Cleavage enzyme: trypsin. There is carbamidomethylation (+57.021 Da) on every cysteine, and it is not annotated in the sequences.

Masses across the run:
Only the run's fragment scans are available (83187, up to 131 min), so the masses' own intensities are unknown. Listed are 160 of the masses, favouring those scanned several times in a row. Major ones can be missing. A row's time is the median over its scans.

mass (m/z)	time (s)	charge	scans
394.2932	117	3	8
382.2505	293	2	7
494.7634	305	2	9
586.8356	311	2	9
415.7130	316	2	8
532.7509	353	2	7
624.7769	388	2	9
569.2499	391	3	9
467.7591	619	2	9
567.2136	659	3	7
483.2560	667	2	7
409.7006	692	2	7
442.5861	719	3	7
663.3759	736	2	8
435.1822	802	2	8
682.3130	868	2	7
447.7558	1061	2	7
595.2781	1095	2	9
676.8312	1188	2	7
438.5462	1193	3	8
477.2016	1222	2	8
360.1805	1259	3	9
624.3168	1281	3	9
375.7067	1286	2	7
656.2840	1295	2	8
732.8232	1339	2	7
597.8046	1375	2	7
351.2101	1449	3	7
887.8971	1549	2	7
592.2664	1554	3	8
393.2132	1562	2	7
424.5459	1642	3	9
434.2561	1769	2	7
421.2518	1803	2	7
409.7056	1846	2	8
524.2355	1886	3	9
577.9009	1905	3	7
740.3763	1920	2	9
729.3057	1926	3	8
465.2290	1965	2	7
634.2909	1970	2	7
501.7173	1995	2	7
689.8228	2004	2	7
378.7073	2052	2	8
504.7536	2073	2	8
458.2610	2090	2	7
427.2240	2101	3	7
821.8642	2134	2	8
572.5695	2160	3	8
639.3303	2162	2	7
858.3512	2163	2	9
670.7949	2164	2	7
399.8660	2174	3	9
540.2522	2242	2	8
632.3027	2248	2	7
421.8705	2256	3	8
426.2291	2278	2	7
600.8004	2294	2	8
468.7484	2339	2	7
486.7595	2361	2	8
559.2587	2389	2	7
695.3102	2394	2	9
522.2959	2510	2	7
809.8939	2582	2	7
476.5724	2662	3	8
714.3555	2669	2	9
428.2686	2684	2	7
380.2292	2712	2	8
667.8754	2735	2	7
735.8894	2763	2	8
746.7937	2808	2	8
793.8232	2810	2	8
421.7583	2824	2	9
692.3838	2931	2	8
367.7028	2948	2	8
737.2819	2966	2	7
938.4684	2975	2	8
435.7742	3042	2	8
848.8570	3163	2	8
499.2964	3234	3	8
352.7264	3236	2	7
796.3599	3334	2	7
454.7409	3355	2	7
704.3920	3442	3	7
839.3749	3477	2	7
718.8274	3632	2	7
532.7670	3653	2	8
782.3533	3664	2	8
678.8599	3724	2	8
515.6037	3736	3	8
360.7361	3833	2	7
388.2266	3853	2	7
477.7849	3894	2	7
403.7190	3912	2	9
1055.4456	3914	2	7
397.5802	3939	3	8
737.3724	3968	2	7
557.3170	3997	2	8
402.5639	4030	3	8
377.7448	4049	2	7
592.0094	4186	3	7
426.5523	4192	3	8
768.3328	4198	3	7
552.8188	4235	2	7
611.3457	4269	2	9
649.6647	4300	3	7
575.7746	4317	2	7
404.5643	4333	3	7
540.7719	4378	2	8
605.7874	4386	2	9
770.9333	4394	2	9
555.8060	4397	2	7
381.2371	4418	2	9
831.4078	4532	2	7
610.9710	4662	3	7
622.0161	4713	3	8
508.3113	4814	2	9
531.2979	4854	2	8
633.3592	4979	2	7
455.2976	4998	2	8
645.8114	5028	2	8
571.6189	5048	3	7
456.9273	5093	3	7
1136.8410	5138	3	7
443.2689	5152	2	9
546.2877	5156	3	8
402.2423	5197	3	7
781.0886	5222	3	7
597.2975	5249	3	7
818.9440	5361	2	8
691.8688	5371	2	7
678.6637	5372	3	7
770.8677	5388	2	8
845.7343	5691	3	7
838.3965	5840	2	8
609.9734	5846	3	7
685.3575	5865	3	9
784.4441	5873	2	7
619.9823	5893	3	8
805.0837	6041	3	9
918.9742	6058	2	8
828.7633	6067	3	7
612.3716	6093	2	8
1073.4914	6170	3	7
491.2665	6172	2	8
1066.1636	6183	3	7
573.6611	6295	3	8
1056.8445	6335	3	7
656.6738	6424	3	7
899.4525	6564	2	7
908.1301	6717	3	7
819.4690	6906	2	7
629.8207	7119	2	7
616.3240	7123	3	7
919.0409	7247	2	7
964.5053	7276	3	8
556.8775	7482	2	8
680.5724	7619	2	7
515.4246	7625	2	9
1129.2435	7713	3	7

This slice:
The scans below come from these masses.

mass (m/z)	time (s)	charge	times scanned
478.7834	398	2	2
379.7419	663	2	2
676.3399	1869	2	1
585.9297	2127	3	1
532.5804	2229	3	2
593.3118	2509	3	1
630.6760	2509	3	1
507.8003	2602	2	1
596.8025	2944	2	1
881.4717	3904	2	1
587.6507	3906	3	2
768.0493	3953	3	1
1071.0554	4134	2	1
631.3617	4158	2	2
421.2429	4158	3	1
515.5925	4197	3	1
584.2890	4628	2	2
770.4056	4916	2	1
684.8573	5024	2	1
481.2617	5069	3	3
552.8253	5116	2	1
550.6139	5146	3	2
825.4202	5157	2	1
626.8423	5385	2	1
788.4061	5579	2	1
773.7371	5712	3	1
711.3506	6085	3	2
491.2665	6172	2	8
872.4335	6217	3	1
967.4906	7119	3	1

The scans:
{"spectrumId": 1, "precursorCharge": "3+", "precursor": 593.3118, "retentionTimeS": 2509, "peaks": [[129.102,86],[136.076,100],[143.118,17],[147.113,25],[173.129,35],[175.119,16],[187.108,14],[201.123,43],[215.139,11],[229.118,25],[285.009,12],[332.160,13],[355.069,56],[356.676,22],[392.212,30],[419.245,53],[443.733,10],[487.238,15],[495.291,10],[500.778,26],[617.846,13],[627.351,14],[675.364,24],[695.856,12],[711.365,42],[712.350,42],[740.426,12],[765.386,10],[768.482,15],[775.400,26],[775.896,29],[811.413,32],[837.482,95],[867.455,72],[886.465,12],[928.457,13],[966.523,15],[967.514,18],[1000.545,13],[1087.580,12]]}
Shortlist: {"SLIHNM[+15.9949]VVGVSEGYKK isolated at M+1": 0.85}
Annotation: 136.076 = imm(Y), 129.102 = y1-H2O, 867.455 = y8, 201.123 = b2, 711.365 = y6, 712.350 = b6, 173.129 = a2, 811.413 = b7, 147.113 = y1, 356.676 = b6^2, 966.523 = y9, 187.108 = int VS, 495.291 = y4

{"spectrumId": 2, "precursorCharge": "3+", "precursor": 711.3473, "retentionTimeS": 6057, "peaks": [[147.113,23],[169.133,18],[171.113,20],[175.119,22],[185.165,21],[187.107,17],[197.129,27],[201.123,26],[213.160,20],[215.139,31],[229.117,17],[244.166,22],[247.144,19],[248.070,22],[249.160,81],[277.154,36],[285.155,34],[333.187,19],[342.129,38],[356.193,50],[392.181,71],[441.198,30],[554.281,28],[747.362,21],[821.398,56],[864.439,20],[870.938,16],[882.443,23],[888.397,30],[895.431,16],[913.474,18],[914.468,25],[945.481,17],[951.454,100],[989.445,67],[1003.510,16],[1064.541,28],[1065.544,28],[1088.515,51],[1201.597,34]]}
Shortlist: {"YLDVPEDVLVTSMETHQR": 0.90}
Annotation: 249.160 = a2, 392.181 = b3, 989.445 = y8, 821.398 = y14^2, 1088.515 = y9, 342.129 = int PED, 277.154 = b2, 1201.597 = y10, 441.198 = int DVPE, 888.397 = y7, 554.281 = int PEDVL, 175.119 = y1, 870.938 = y15^2

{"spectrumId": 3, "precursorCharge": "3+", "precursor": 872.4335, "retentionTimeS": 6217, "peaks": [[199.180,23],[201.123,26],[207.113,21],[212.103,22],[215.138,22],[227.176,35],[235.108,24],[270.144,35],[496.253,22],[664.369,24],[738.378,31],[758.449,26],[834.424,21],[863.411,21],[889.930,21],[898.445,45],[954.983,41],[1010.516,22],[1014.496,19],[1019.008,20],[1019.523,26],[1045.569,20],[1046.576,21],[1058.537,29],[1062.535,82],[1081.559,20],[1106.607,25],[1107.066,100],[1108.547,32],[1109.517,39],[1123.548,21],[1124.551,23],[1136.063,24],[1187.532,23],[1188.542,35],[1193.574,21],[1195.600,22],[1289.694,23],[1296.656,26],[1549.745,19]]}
Shortlist: {"ASANFSQLQEELTNTENKIAYSR isolated at M+1": 0.85}
Annotation: 1062.535 = y18^2, 898.445 = y15^2, 954.983 = y16^2, 1188.542 = b11-H2O 13C, 1296.656 = y11, 1136.063 = y19^2, 1187.532 = b11-H2O, 1010.516 = y17-NH3^2, 212.103 = b3-H2O, 1195.600 = y10, 496.253 = y4, 889.930 = y15-NH3^2, 834.424 = y14^2, 1081.559 = y9, 1019.008 = y17^2

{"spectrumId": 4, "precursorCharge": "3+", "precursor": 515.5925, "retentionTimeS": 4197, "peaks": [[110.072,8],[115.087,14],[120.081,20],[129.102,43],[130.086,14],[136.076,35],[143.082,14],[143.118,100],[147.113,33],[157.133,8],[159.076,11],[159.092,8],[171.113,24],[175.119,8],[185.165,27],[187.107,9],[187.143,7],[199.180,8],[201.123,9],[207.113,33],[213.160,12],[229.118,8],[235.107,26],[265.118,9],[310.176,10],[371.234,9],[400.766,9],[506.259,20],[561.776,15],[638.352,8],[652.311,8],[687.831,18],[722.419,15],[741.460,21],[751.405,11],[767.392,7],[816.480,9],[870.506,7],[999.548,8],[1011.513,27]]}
Shortlist: {"GIAYEPFKESFEK": 0.99}
Annotation: 143.118 = a2, 129.102 = y1-H2O, 136.076 = imm(Y), 207.113 = int AY-CO, 147.113 = y1, 1011.513 = y8, 235.107 = int AY, 171.113 = b2, 506.259 = y8^2, 120.081 = imm(F), 687.831 = y11^2, 561.776 = b10^2, 130.086 = y1-NH3, 652.311 = y10^2, 767.392 = y6

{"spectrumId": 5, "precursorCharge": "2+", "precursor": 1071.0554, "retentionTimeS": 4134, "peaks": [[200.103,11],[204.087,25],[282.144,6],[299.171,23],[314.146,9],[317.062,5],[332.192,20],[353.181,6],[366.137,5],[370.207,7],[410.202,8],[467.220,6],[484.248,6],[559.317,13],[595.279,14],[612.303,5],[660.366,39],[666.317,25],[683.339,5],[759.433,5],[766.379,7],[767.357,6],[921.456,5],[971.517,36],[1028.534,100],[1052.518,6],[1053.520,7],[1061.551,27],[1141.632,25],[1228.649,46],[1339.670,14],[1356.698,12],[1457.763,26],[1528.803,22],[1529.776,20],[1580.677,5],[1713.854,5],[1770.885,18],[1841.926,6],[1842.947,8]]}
Shortlist: {"QAVAGGQATQSLGPDVTNLNAK isolated at M+1": 0.99}
Annotation: 1028.534 = y10, 1228.649 = y12, 660.366 = y6, 971.517 = y9, 1061.551 = prec-H2O^2, 1457.763 = y14, 666.317 = b8-NH3, 1141.632 = y11, 299.171 = b3, 1528.803 = y15, 332.192 = y3, 1770.885 = y18, 595.279 = b7-NH3, 1339.670 = y13-NH3, 559.317 = y5, 1356.698 = y13, 200.103 = b2, 314.146 = int AGGQ, 410.202 = b5-NH3, 766.379 = b9-H2O, 370.207 = b4, 767.357 = b9-NH3, 353.181 = b4-NH3, 467.220 = b6-NH3, 1841.926 = y19, 282.144 = b3-NH3, 484.248 = b6, 683.339 = b8, 921.456 = y19^2, 759.433 = y7, 1713.854 = y17, 612.303 = b7

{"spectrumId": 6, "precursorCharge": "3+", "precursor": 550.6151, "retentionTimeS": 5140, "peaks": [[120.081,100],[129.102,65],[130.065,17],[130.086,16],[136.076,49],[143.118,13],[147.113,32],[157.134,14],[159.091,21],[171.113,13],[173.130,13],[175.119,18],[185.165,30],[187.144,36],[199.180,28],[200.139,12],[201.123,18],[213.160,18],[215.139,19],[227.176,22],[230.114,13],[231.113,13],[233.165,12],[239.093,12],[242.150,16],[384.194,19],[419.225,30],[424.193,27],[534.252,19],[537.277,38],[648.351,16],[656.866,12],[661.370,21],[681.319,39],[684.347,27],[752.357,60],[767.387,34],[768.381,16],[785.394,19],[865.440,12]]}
Shortlist: {"HTNALFTIAFDGNTK": 0.99}
Annotation: 120.081 = imm(F), 129.102 = y1-H2O, 752.357 = y7, 681.319 = y6, 537.277 = b5, 187.144 = int TI-CO, 767.387 = b7-H2O, 147.113 = y1, 419.225 = y4, 684.347 = b6, 424.193 = b4, 534.252 = y5, 785.394 = b7, 384.194 = b7-H2O^2, 215.139 = int TI, 130.086 = y1-NH3, 865.440 = y8

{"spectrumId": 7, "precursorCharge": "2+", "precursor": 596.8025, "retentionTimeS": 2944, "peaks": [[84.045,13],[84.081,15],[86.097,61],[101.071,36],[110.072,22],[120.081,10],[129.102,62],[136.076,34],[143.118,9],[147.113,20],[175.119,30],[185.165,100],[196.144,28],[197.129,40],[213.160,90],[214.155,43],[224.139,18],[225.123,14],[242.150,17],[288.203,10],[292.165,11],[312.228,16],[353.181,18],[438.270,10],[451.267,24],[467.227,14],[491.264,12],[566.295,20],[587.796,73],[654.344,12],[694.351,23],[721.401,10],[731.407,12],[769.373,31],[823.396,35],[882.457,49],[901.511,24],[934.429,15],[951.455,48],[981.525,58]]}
Shortlist: {"QLEGAQDYIR": 0.95}
Annotation: 587.796 = prec-H2O^2, 86.097 = imm(L/I), 951.455 = y8, 214.155 = a2, 101.071 = a1, 136.076 = imm(Y), 175.119 = y1, 451.267 = y3, 694.351 = y5, 566.295 = y4, 224.139 = b2-H2O, 353.181 = b3-H2O, 242.150 = b2, 934.429 = y8-NH3, 467.227 = y8-H2O^2, 225.123 = b2-NH3, 84.045 = imm(E-H2O), 288.203 = y2
Apparently also in the isolation window: VLVLDTDYKK [z=2] - 147.113 = y1, 213.160 = b2, 312.228 = b3, 438.270 = y3, 654.344 = y5, 769.373 = y6, 882.457 = y7, 981.525 = y8

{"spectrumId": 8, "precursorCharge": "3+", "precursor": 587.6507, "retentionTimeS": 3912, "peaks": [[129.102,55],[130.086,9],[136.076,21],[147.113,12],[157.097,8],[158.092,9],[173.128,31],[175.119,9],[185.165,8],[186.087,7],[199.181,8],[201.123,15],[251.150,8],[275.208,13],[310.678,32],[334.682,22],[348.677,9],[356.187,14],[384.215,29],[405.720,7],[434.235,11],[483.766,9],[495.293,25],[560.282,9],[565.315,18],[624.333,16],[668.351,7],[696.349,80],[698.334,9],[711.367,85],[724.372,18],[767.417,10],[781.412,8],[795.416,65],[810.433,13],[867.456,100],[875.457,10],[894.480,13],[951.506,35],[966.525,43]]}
Shortlist: {"SLIHNMVVGVSEGYKK": 0.99}
Annotation: 867.456 = y8, 711.367 = y6, 696.349 = b6, 795.416 = b7, 129.102 = y1-H2O, 966.525 = y9, 951.506 = b9, 173.128 = a2, 495.293 = y4, 136.076 = imm(Y), 724.372 = y13^2, 565.315 = b5, 624.333 = y5, 201.123 = b2, 356.187 = y6^2, 810.433 = y7, 275.208 = y2, 894.480 = b8, 147.113 = y1, 434.235 = y8^2, 767.417 = a7, 483.766 = y9^2, 130.086 = y1-NH3, 348.677 = b6^2, 157.097 = int VG, 251.150 = int IH, 405.720 = y7^2, 668.351 = a6

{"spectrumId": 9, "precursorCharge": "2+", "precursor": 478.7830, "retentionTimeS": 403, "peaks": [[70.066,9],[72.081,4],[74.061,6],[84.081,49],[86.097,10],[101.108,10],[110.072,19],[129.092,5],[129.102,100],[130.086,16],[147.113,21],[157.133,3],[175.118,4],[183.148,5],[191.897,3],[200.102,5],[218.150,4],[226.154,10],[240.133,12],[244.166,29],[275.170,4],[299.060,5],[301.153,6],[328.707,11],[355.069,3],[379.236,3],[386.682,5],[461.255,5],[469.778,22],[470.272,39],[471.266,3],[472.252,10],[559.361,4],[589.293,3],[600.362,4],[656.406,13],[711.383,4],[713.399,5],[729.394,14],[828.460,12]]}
Shortlist: {"KVEKPMPK": 0.99}
Annotation: 129.102 = y1-H2O, 84.081 = imm(K-NH3), 470.272 = prec-NH3^2, 244.166 = y2, 469.778 = prec-H2O^2, 147.113 = y1, 130.086 = y1-NH3, 729.394 = y6, 828.460 = y7, 101.108 = a1, 472.252 = y4, 226.154 = y2-H2O, 70.066 = imm(P), 713.399 = b6, 72.081 = imm(V), 711.383 = y6-H2O, 600.362 = y5

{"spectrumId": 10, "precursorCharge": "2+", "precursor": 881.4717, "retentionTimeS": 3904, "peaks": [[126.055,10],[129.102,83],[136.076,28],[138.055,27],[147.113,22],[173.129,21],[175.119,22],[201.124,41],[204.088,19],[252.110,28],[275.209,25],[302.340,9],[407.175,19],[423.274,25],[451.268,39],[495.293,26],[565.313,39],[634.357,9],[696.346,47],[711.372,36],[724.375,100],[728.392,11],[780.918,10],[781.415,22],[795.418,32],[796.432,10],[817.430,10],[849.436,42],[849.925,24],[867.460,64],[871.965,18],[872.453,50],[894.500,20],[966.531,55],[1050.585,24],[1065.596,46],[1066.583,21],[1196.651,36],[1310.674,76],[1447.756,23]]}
Shortlist: {"SLIHNMVVGVSEGYKK isolated at M+1": 0.99}
Annotation: 724.375 = y13^2, 129.102 = y1-H2O, 1310.674 = y12, 867.460 = y8, 966.531 = y9, 872.453 = prec-NH3^2, 696.346 = b6, 1065.596 = y10, 201.124 = b2, 451.268 = b4, 565.313 = b5, 711.372 = y6, 1196.651 = y11, 795.418 = b7, 252.110 = int HN, 136.076 = imm(Y), 495.293 = y4, 423.274 = a4, 275.209 = y2, 1050.585 = b10, 1447.756 = y13, 781.415 = y14^2 13C, 147.113 = y1, 173.129 = a2, 894.500 = b8, 871.965 = prec-H2O^2, 780.918 = y14^2

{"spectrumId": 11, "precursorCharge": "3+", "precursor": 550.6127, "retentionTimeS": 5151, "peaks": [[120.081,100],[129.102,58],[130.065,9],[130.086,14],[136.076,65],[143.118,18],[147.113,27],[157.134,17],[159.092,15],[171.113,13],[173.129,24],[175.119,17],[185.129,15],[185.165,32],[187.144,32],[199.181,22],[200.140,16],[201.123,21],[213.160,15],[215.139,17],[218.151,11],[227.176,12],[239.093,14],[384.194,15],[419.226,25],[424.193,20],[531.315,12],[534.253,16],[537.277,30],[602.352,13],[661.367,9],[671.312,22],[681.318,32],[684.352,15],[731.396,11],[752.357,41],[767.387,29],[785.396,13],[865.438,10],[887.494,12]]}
Same precursor as scan 6 and at about the same time. The peaks in common include that scan's b6, b7, y1, y4, y5, y6, y7 and y8.
Shortlist: {"HTNALFTIAFDGNTK": 0.99}
Annotation: 120.081 = imm(F), 129.102 = y1-H2O, 752.357 = y7, 187.144 = int TI-CO, 681.318 = y6, 537.277 = b5, 767.387 = b7-H2O, 147.113 = y1, 419.226 = y4, 424.193 = b4, 157.134 = int AL-CO, 215.139 = int TI, 534.253 = y5, 684.352 = b6, 384.194 = b7-H2O^2, 185.129 = int AL, 130.086 = y1-NH3, 785.396 = b7, 865.438 = y8

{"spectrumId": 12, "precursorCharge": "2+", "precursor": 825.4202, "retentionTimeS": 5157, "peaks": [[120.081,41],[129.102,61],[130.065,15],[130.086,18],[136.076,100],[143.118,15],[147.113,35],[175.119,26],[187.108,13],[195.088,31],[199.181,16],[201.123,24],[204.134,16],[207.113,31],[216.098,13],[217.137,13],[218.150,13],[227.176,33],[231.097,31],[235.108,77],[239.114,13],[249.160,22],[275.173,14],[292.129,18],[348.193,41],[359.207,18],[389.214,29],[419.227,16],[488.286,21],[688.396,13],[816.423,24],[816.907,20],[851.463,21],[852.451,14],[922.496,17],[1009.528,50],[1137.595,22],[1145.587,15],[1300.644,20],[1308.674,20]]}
Shortlist: {"HTNALFTIAFDGNTK": 0.60}
Annotation: 129.102 = y1-H2O, 120.081 = imm(F), 147.113 = y1, 816.423 = prec-H2O^2, 816.907 = prec-NH3^2, 130.086 = y1-NH3, 419.227 = y4, 239.114 = b2

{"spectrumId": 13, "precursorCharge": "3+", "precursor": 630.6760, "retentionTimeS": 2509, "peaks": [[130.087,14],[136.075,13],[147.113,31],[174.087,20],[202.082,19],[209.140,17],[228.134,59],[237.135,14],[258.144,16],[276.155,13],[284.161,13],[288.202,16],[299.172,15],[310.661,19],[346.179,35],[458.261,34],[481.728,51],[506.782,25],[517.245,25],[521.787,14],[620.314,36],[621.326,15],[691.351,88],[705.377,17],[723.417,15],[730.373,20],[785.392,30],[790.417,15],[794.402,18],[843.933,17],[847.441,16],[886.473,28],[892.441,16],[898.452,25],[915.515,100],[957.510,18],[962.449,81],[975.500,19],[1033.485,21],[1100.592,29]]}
Shortlist: {"HVSPAGAAVGQPLSDVEKK": 0.85}
Annotation: 915.515 = y8, 691.351 = b8, 620.314 = b7, 346.179 = b8^2, 458.261 = y8^2, 147.113 = y1, 1100.592 = y10, 975.500 = b11, 310.661 = b7^2, 705.377 = y6, 209.140 = a2, 258.144 = int EK, 847.441 = b10, 790.417 = b9, 237.135 = b2, 130.087 = y1-NH3, 284.161 = int VSP
Apparently also in the isolation window: AGVAPEM[+15.9949]VDEVK [z=2] - 228.134 = b3, 299.172 = b4, 962.449 = y8, 1033.485 = y9

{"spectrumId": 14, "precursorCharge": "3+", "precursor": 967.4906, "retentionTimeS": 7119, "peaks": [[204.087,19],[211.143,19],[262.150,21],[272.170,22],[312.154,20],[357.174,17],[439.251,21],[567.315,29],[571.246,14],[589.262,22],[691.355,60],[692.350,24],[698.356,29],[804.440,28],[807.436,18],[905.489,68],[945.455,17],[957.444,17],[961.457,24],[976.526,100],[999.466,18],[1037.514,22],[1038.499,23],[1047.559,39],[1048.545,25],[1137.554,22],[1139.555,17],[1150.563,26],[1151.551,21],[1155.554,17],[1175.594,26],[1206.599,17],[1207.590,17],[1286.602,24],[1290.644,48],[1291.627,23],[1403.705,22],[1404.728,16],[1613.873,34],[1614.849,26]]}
Shortlist: {"EAGVTMPVDVGVMPILDQAATINMALSR isolated at M+1": 0.85}
Annotation: 976.526 = y9, 905.489 = y8, 691.355 = y6, 1290.644 = y12, 1047.559 = y10, 1613.873 = y15, 567.315 = int PILDQ, 804.440 = y7, 1286.602 = b13, 1038.499 = b11-H2O, 1137.554 = b12-H2O, 1403.705 = y13, 589.262 = b6, 439.251 = int PILD, 262.150 = y2, 312.154 = int PVD, 211.143 = int PI, 999.466 = b10, 807.436 = y15^2, 1155.554 = b12, 357.174 = b4, 571.246 = b6-H2O

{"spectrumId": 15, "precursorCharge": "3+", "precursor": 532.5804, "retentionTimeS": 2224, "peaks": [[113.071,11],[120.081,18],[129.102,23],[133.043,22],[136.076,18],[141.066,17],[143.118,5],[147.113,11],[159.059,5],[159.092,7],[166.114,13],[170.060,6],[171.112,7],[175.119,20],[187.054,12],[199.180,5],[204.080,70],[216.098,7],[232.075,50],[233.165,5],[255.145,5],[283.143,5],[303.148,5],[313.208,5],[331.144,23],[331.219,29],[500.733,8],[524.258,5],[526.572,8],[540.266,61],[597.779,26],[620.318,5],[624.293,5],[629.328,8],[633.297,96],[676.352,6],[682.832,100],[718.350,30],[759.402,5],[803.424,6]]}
Shortlist: {"CAVADSCSVSLDRR": 0.99}
Annotation: 682.832 = y12^2, 633.297 = y11^2, 204.080 = a2, 540.266 = y9^2, 232.075 = b2, 718.350 = y13^2, 331.219 = y2, 597.779 = y10^2, 331.144 = b3, 133.043 = a1, 175.119 = y1, 166.114 = y2^2, 526.572 = prec-H2O^3, 171.112 = int AV, 313.208 = y2-H2O, 143.118 = int AV-CO, 624.293 = y11-H2O^2, 303.148 = a3

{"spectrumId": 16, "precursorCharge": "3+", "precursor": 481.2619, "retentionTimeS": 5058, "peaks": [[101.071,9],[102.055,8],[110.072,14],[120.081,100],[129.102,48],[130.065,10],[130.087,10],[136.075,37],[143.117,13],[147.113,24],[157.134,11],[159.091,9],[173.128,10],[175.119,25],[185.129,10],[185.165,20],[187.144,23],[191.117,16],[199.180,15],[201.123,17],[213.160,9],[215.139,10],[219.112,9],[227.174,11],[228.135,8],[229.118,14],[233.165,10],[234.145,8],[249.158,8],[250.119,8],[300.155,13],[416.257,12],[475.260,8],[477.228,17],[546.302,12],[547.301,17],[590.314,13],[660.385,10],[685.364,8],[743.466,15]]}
Shortlist: {"AKILYDFLDQSK isolated at M+1": 0.80}
Annotation: 120.081 = imm(F), 129.102 = y1-H2O, 136.075 = imm(Y), 147.113 = y1, 477.228 = y4, 590.314 = y5, 130.087 = y1-NH3, 101.071 = imm(Q), 234.145 = y2, 685.364 = y11^2

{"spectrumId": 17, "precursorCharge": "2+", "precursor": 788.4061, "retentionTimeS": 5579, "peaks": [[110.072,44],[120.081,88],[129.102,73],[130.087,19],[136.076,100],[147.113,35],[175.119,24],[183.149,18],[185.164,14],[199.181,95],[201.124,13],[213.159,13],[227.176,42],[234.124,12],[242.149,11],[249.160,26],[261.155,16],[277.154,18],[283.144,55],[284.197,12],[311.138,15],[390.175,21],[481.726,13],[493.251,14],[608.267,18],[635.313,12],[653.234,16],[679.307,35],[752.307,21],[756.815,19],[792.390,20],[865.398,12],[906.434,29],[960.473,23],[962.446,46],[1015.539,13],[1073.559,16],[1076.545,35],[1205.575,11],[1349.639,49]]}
Shortlist: {"ILGSEGLNIADMTNK": 0.99}
Annotation: 199.181 = a2, 129.102 = y1-H2O, 1349.639 = y13, 227.176 = b2, 147.113 = y1, 1076.545 = y10, 679.307 = y6, 906.434 = y8, 792.390 = y7, 130.087 = y1-NH3, 608.267 = y5, 261.155 = y2, 493.251 = y4, 284.197 = b3, 1205.575 = y11

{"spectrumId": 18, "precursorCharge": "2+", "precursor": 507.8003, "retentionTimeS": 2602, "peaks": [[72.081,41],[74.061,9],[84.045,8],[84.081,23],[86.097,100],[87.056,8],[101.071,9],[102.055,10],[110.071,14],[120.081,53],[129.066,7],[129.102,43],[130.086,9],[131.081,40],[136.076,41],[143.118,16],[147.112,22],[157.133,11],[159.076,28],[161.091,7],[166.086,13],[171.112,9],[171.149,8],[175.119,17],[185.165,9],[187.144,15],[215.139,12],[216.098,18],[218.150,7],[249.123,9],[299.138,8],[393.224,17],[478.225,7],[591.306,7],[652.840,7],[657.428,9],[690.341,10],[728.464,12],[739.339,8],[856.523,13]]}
Shortlist: {"SAGAAVQLVAK": 0.99}
Annotation: 86.097 = imm(L/I), 129.102 = y1-H2O, 72.081 = imm(V), 131.081 = a2, 159.076 = b2, 84.081 = imm(K-NH3), 147.112 = y1, 216.098 = b3, 143.118 = int AV-CO, 856.523 = y9, 728.464 = y7, 171.112 = int AV, 130.086 = y1-NH3, 657.428 = y6, 101.071 = imm(Q), 84.045 = imm(Q-NH3), 218.150 = y2, 129.066 = int AG

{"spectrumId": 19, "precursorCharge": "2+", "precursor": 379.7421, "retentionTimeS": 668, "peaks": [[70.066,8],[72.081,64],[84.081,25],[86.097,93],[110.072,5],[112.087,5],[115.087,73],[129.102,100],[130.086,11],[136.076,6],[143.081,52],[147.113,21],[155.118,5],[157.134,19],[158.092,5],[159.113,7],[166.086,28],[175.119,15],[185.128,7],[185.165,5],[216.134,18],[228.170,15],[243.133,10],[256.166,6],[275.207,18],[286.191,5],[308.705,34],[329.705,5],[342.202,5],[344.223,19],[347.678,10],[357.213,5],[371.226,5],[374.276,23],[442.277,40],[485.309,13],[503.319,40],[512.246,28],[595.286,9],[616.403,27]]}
Shortlist: {"AAIEVKK": 0.95}
Annotation: 129.102 = y1-H2O, 86.097 = imm(L/I), 115.087 = a2, 72.081 = imm(V), 143.081 = b2, 503.319 = y4, 308.705 = y5^2, 616.403 = y5, 84.081 = imm(K-NH3), 374.276 = y3, 147.113 = y1, 344.223 = y6^2, 157.134 = int AI-CO, 275.207 = y2, 228.170 = a3, 485.309 = y4-H2O, 130.086 = y1-NH3, 243.133 = int IE, 185.128 = int AI, 256.166 = b3, 342.202 = int IEV, 371.226 = prec-NH3^2, 357.213 = int EVK

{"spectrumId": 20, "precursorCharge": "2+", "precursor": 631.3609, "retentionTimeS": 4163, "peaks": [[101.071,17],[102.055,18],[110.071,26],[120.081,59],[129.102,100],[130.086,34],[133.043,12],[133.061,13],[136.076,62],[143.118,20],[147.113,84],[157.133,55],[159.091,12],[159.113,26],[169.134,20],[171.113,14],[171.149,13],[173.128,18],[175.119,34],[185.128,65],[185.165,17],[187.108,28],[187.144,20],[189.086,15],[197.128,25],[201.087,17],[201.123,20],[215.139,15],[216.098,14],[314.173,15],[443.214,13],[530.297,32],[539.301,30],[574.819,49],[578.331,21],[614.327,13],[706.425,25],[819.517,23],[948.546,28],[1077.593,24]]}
Shortlist: {"LAEELKNFGIK": 0.99}
Annotation: 129.102 = y1-H2O, 147.113 = y1, 185.128 = b2, 120.081 = imm(F), 157.133 = a2, 574.819 = y10^2, 130.086 = y1-NH3, 530.297 = y9-H2O^2, 539.301 = y9^2, 948.546 = y8, 706.425 = y6, 1077.593 = y9, 819.517 = y7, 578.331 = y5, 143.118 = int GI-CO, 102.055 = imm(E), 201.087 = int AE, 314.173 = b3, 171.113 = int GI, 443.214 = b4

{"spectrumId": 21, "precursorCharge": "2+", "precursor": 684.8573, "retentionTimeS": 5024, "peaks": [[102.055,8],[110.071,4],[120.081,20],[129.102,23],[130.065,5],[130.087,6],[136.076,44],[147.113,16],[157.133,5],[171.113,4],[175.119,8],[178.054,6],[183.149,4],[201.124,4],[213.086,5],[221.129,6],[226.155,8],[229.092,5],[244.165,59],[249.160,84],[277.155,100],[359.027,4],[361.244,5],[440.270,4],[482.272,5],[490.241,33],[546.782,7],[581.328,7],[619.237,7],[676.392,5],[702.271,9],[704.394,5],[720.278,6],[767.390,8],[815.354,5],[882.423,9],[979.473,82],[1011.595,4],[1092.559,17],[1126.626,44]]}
Shortlist: {"YLLPDNYETIK": 0.99}
Annotation: 277.155 = b2, 249.160 = a2, 979.473 = y8, 136.076 = imm(Y), 490.241 = y8^2, 129.102 = y1-H2O, 1092.559 = y9, 147.113 = y1, 882.423 = y7, 102.055 = imm(E), 767.390 = y6, 546.782 = y9^2, 619.237 = int PDNYE, 130.087 = y1-NH3, 361.244 = y3, 213.086 = int PD
Apparently also in the isolation window: RIPDAIFVVDPK [z=2] - 244.165 = y2, 482.272 = b4, 704.394 = y6, 1011.595 = b9, 1126.626 = b10

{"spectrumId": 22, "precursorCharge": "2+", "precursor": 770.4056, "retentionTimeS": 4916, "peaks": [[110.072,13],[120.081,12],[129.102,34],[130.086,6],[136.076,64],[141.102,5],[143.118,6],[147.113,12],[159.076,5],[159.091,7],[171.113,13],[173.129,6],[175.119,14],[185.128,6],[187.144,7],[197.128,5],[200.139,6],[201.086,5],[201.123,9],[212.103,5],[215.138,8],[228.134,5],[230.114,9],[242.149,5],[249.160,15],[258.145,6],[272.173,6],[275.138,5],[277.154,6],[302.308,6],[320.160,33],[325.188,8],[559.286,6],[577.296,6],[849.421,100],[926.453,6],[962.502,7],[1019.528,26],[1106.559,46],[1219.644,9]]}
Shortlist: {"GVYISGLPYSAANAR isolated at M+1": 0.90}
Annotation: 849.421 = y8, 136.076 = imm(Y), 1106.559 = y11, 129.102 = a2, 320.160 = b3, 1019.528 = y10, 249.160 = int YI-CO, 175.119 = y1, 171.113 = int GL, 201.123 = int IS, 1219.644 = y12, 230.114 = int SAA, 962.502 = y9, 143.118 = int GL-CO, 559.286 = b6-H2O, 277.154 = int YI, 173.129 = int IS-CO, 258.145 = int ISG, 577.296 = b6, 212.103 = int SAA-H2O, 159.076 = int SA

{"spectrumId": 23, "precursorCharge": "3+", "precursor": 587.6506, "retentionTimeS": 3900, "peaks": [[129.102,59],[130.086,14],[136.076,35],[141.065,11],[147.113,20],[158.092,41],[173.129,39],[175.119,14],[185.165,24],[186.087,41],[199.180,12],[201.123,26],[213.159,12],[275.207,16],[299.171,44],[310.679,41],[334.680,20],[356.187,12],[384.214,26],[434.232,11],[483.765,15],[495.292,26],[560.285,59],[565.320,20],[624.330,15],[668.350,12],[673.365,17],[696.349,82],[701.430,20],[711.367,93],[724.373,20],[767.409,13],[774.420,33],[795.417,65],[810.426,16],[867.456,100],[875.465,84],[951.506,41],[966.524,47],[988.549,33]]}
The same precursor as scan 8 and at about the same time. Shared peaks include scan 8's y5, y6, y6^2, y8, y8^2, y9, y9^2 and y13^2.
Shortlist: {"SLIHNMVVGVSEGYKK": 0.99}
Annotation: 867.456 = y8, 711.367 = y6, 696.349 = b6, 795.417 = b7, 129.102 = y1-H2O, 966.524 = y9, 951.506 = b9, 173.129 = a2, 136.076 = imm(Y), 495.292 = y4, 201.123 = b2, 724.373 = y13^2, 147.113 = y1, 275.207 = y2, 624.330 = y5, 483.765 = y9^2, 130.086 = y1-NH3, 356.187 = y6^2, 668.350 = a6, 434.232 = y8^2

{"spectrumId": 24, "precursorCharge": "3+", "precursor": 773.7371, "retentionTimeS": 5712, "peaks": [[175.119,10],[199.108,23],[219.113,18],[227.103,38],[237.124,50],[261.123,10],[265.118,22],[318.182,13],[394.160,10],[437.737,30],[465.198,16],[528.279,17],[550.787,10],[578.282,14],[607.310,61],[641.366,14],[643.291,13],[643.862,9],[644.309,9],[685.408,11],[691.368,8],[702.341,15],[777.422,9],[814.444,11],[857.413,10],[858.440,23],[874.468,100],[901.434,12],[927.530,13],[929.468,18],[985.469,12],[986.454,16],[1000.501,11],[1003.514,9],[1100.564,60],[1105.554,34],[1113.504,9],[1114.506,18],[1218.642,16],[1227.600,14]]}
Shortlist: {"TYEAIIKGDNIPEPGIPESFK isolated at M+1": 0.90}
Annotation: 874.468 = y8, 607.310 = y5, 1100.564 = y10, 237.124 = a2, 227.103 = int PE, 1105.554 = b10, 437.737 = y8^2, 199.108 = int PE-CO, 265.118 = b2, 1218.642 = b11, 465.198 = b4, 578.282 = b5, 550.787 = y10^2, 394.160 = b3, 777.422 = y7, 1003.514 = y9, 691.368 = b6

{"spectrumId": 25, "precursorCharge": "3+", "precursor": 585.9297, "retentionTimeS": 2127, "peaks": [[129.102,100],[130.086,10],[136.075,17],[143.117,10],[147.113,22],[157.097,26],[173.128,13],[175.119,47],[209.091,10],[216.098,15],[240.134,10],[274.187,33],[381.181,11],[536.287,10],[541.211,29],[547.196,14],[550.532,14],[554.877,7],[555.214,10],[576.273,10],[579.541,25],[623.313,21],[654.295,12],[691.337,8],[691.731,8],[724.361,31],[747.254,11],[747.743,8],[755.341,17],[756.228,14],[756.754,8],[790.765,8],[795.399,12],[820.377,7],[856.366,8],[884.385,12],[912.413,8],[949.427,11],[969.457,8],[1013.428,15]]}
Shortlist: {"SQKDDNGDTATSFDVR": 0.90}
Annotation: 175.119 = y1, 274.187 = y2, 724.361 = y6, 623.313 = y5, 216.098 = b2, 795.399 = y7, 536.287 = y4

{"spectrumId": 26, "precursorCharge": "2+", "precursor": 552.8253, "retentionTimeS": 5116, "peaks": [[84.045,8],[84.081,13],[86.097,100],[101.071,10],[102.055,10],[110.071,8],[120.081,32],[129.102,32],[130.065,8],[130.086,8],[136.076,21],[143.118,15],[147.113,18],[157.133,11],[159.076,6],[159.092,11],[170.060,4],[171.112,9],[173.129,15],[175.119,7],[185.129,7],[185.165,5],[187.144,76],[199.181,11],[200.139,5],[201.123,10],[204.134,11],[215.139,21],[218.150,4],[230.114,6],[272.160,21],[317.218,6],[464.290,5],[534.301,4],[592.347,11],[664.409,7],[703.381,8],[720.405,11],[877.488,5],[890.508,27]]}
Shortlist: {"TLGIQGAFLGK": 0.99}
Annotation: 86.097 = imm(L/I), 187.144 = a2, 129.102 = y1-H2O, 120.081 = imm(F), 890.508 = y9, 215.139 = b2, 272.160 = b3, 147.113 = y1, 143.118 = int LG-CO, 84.081 = imm(K-NH3), 204.134 = y2, 720.405 = y7, 592.347 = y6, 101.071 = imm(Q), 171.112 = int LG, 703.381 = y7-NH3, 84.045 = imm(Q-NH3), 130.086 = y1-NH3, 317.218 = y3, 464.290 = y4

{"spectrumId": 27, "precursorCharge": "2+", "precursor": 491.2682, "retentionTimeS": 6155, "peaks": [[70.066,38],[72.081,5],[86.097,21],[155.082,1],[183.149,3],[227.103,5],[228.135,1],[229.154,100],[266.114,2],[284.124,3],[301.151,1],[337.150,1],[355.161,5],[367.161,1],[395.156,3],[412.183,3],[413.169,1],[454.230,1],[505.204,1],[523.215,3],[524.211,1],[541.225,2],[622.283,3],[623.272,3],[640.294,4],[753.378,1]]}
Shortlist: {"EGPEQVIPI": 0.98}
Annotation: 229.154 = y2, 70.066 = imm(P), 86.097 = imm(L/I), 227.103 = int PE, 355.161 = int PEQ, 72.081 = imm(V), 640.294 = b6, 395.156 = b4-H2O, 523.215 = b5-H2O, 412.183 = int GPEQ, 622.283 = b6-H2O, 284.124 = b3, 623.272 = b6-NH3, 541.225 = b5, 266.114 = b3-H2O, 155.082 = int GP, 454.230 = int PEQV, 228.135 = int QV, 337.150 = int PEQ-H2O, 413.169 = b4, 753.378 = b7

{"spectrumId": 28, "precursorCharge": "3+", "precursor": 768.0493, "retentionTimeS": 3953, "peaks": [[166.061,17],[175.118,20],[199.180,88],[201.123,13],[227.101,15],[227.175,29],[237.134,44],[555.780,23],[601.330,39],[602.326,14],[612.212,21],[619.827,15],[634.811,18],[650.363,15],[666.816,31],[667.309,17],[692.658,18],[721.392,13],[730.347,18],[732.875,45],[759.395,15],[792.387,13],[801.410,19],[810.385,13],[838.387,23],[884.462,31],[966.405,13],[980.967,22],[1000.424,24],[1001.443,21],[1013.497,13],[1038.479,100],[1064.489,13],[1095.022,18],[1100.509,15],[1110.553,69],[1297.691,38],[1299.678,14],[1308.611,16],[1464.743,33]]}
Shortlist: no reliable match

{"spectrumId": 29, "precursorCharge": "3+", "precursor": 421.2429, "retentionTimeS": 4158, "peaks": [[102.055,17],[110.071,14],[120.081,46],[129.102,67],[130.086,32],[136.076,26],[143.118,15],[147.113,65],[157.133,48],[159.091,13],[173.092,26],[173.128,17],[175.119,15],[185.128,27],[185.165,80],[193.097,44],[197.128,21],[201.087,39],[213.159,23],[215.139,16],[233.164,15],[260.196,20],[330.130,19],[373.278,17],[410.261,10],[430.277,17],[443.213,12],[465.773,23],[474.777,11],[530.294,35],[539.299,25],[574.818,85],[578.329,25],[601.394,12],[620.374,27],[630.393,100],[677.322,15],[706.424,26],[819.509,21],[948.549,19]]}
The same neutral mass as scan 20, in a different charge state and at about the same time. Shared peaks include that scan's b4, y1, y5, y6, y7, y8, y9^2 and y10^2.
Shortlist: {"LAEELKNFGIK": 0.99}
Annotation: 574.818 = y10^2, 129.102 = y1-H2O, 147.113 = y1, 157.133 = a2, 120.081 = imm(F), 201.087 = int AE, 530.294 = y9-H2O^2, 130.086 = y1-NH3, 185.128 = b2, 173.092 = int AE-CO, 706.424 = y6, 578.329 = y5, 539.299 = y9^2, 465.773 = y8-H2O^2, 819.509 = y7, 260.196 = y2, 330.130 = int AEE, 948.549 = y8, 102.055 = imm(E), 443.213 = b4, 474.777 = y8^2, 410.261 = y7^2

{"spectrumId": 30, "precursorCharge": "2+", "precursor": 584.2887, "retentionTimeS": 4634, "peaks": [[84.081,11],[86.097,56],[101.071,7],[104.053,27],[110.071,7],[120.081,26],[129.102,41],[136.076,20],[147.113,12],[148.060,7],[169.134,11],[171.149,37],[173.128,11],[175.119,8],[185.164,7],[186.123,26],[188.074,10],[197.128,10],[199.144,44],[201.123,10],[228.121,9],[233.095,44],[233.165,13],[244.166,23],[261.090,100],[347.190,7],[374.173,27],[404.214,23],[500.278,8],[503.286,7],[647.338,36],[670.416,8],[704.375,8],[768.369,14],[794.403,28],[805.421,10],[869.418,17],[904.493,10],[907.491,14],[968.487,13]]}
Shortlist: {"MELFGSVGKAE": 0.99}
Annotation: 261.090 = b2, 86.097 = imm(L/I), 233.095 = a2, 647.338 = y7, 794.403 = y8, 374.173 = b3, 104.053 = imm(M), 186.123 = int GK, 120.081 = imm(F), 404.214 = y4, 907.491 = y9, 84.081 = imm(K-NH3), 503.286 = y5, 347.190 = y3, 148.060 = y1

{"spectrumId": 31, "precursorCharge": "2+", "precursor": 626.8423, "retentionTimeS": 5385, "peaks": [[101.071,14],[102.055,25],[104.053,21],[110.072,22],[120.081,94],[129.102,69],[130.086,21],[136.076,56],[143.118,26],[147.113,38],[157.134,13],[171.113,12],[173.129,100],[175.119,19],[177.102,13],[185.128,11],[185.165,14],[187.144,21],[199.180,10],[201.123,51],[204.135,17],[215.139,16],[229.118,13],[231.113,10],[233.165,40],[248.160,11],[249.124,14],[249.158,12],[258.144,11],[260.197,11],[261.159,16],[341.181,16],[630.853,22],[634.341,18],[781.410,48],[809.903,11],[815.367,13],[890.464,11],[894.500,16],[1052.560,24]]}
Shortlist: {"SLGTIFGSEITK": 0.99}
Annotation: 173.129 = a2, 120.081 = imm(F), 129.102 = y1-H2O, 201.123 = b2, 781.410 = y7, 233.165 = int IF-CO, 147.113 = y1, 143.118 = int LG-CO, 102.055 = imm(E), 1052.560 = y10, 130.086 = y1-NH3, 187.144 = int TI-CO, 634.341 = y6, 215.139 = int TI, 341.181 = b4-H2O, 894.500 = y8, 261.159 = int IF, 171.113 = int LG, 258.144 = b3, 248.160 = y2

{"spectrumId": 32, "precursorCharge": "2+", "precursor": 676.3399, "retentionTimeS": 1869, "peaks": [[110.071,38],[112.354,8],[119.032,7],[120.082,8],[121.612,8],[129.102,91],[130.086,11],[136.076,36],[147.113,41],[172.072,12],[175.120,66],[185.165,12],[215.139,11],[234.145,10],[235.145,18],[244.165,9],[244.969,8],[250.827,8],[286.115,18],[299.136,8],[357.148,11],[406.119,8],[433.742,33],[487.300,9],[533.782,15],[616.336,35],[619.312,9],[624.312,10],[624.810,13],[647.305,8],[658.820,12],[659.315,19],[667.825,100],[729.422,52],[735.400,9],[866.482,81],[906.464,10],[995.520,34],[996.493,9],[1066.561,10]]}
Shortlist: {"NGNAEHLENVVR": 0.99}
Annotation: 667.825 = prec-NH3^2, 866.482 = y7, 175.120 = y1, 729.422 = y6, 110.071 = imm(H), 616.336 = y5, 995.520 = y8, 433.742 = y7^2, 286.115 = b3, 533.782 = y9^2, 172.072 = b2, 357.148 = b4, 1066.561 = y9, 619.312 = y11^2, 487.300 = y4

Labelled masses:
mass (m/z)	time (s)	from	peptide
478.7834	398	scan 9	KVEKPMPK
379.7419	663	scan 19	AAIEVKK
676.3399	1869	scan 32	NGNAEHLENVVR
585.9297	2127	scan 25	SQKDDNGDTATSFDVR
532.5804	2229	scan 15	CAVADSCSVSLDRR
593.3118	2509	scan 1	SLIHNM[+15.9949]VVGVSEGYKK isolated at M+1
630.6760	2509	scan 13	HVSPAGAAVGQPLSDVEKK
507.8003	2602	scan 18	SAGAAVQLVAK
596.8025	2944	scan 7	QLEGAQDYIR
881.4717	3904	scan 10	SLIHNMVVGVSEGYKK isolated at M+1
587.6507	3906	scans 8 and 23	SLIHNMVVGVSEGYKK
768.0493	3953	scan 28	unlabelled
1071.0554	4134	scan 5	QAVAGGQATQSLGPDVTNLNAK isolated at M+1
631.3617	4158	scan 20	LAEELKNFGIK
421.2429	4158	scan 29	LAEELKNFGIK
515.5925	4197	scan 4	GIAYEPFKESFEK
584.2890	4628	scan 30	MELFGSVGKAE
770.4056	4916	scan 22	GVYISGLPYSAANAR isolated at M+1
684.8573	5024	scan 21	YLLPDNYETIK
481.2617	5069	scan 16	AKILYDFLDQSK isolated at M+1 (uncertain)
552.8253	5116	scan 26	TLGIQGAFLGK
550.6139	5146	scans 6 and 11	HTNALFTIAFDGNTK
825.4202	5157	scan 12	HTNALFTIAFDGNTK (uncertain)
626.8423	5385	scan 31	SLGTIFGSEITK
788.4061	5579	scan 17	ILGSEGLNIADMTNK
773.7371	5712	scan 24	TYEAIIKGDNIPEPGIPESFK isolated at M+1
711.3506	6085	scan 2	YLDVPEDVLVTSMETHQR
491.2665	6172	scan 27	EGPEQVIPI
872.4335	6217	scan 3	ASANFSQLQEELTNTENKIAYSR isolated at M+1
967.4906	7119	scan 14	EAGVTMPVDVGVMPILDQAATINMALSR isolated at M+1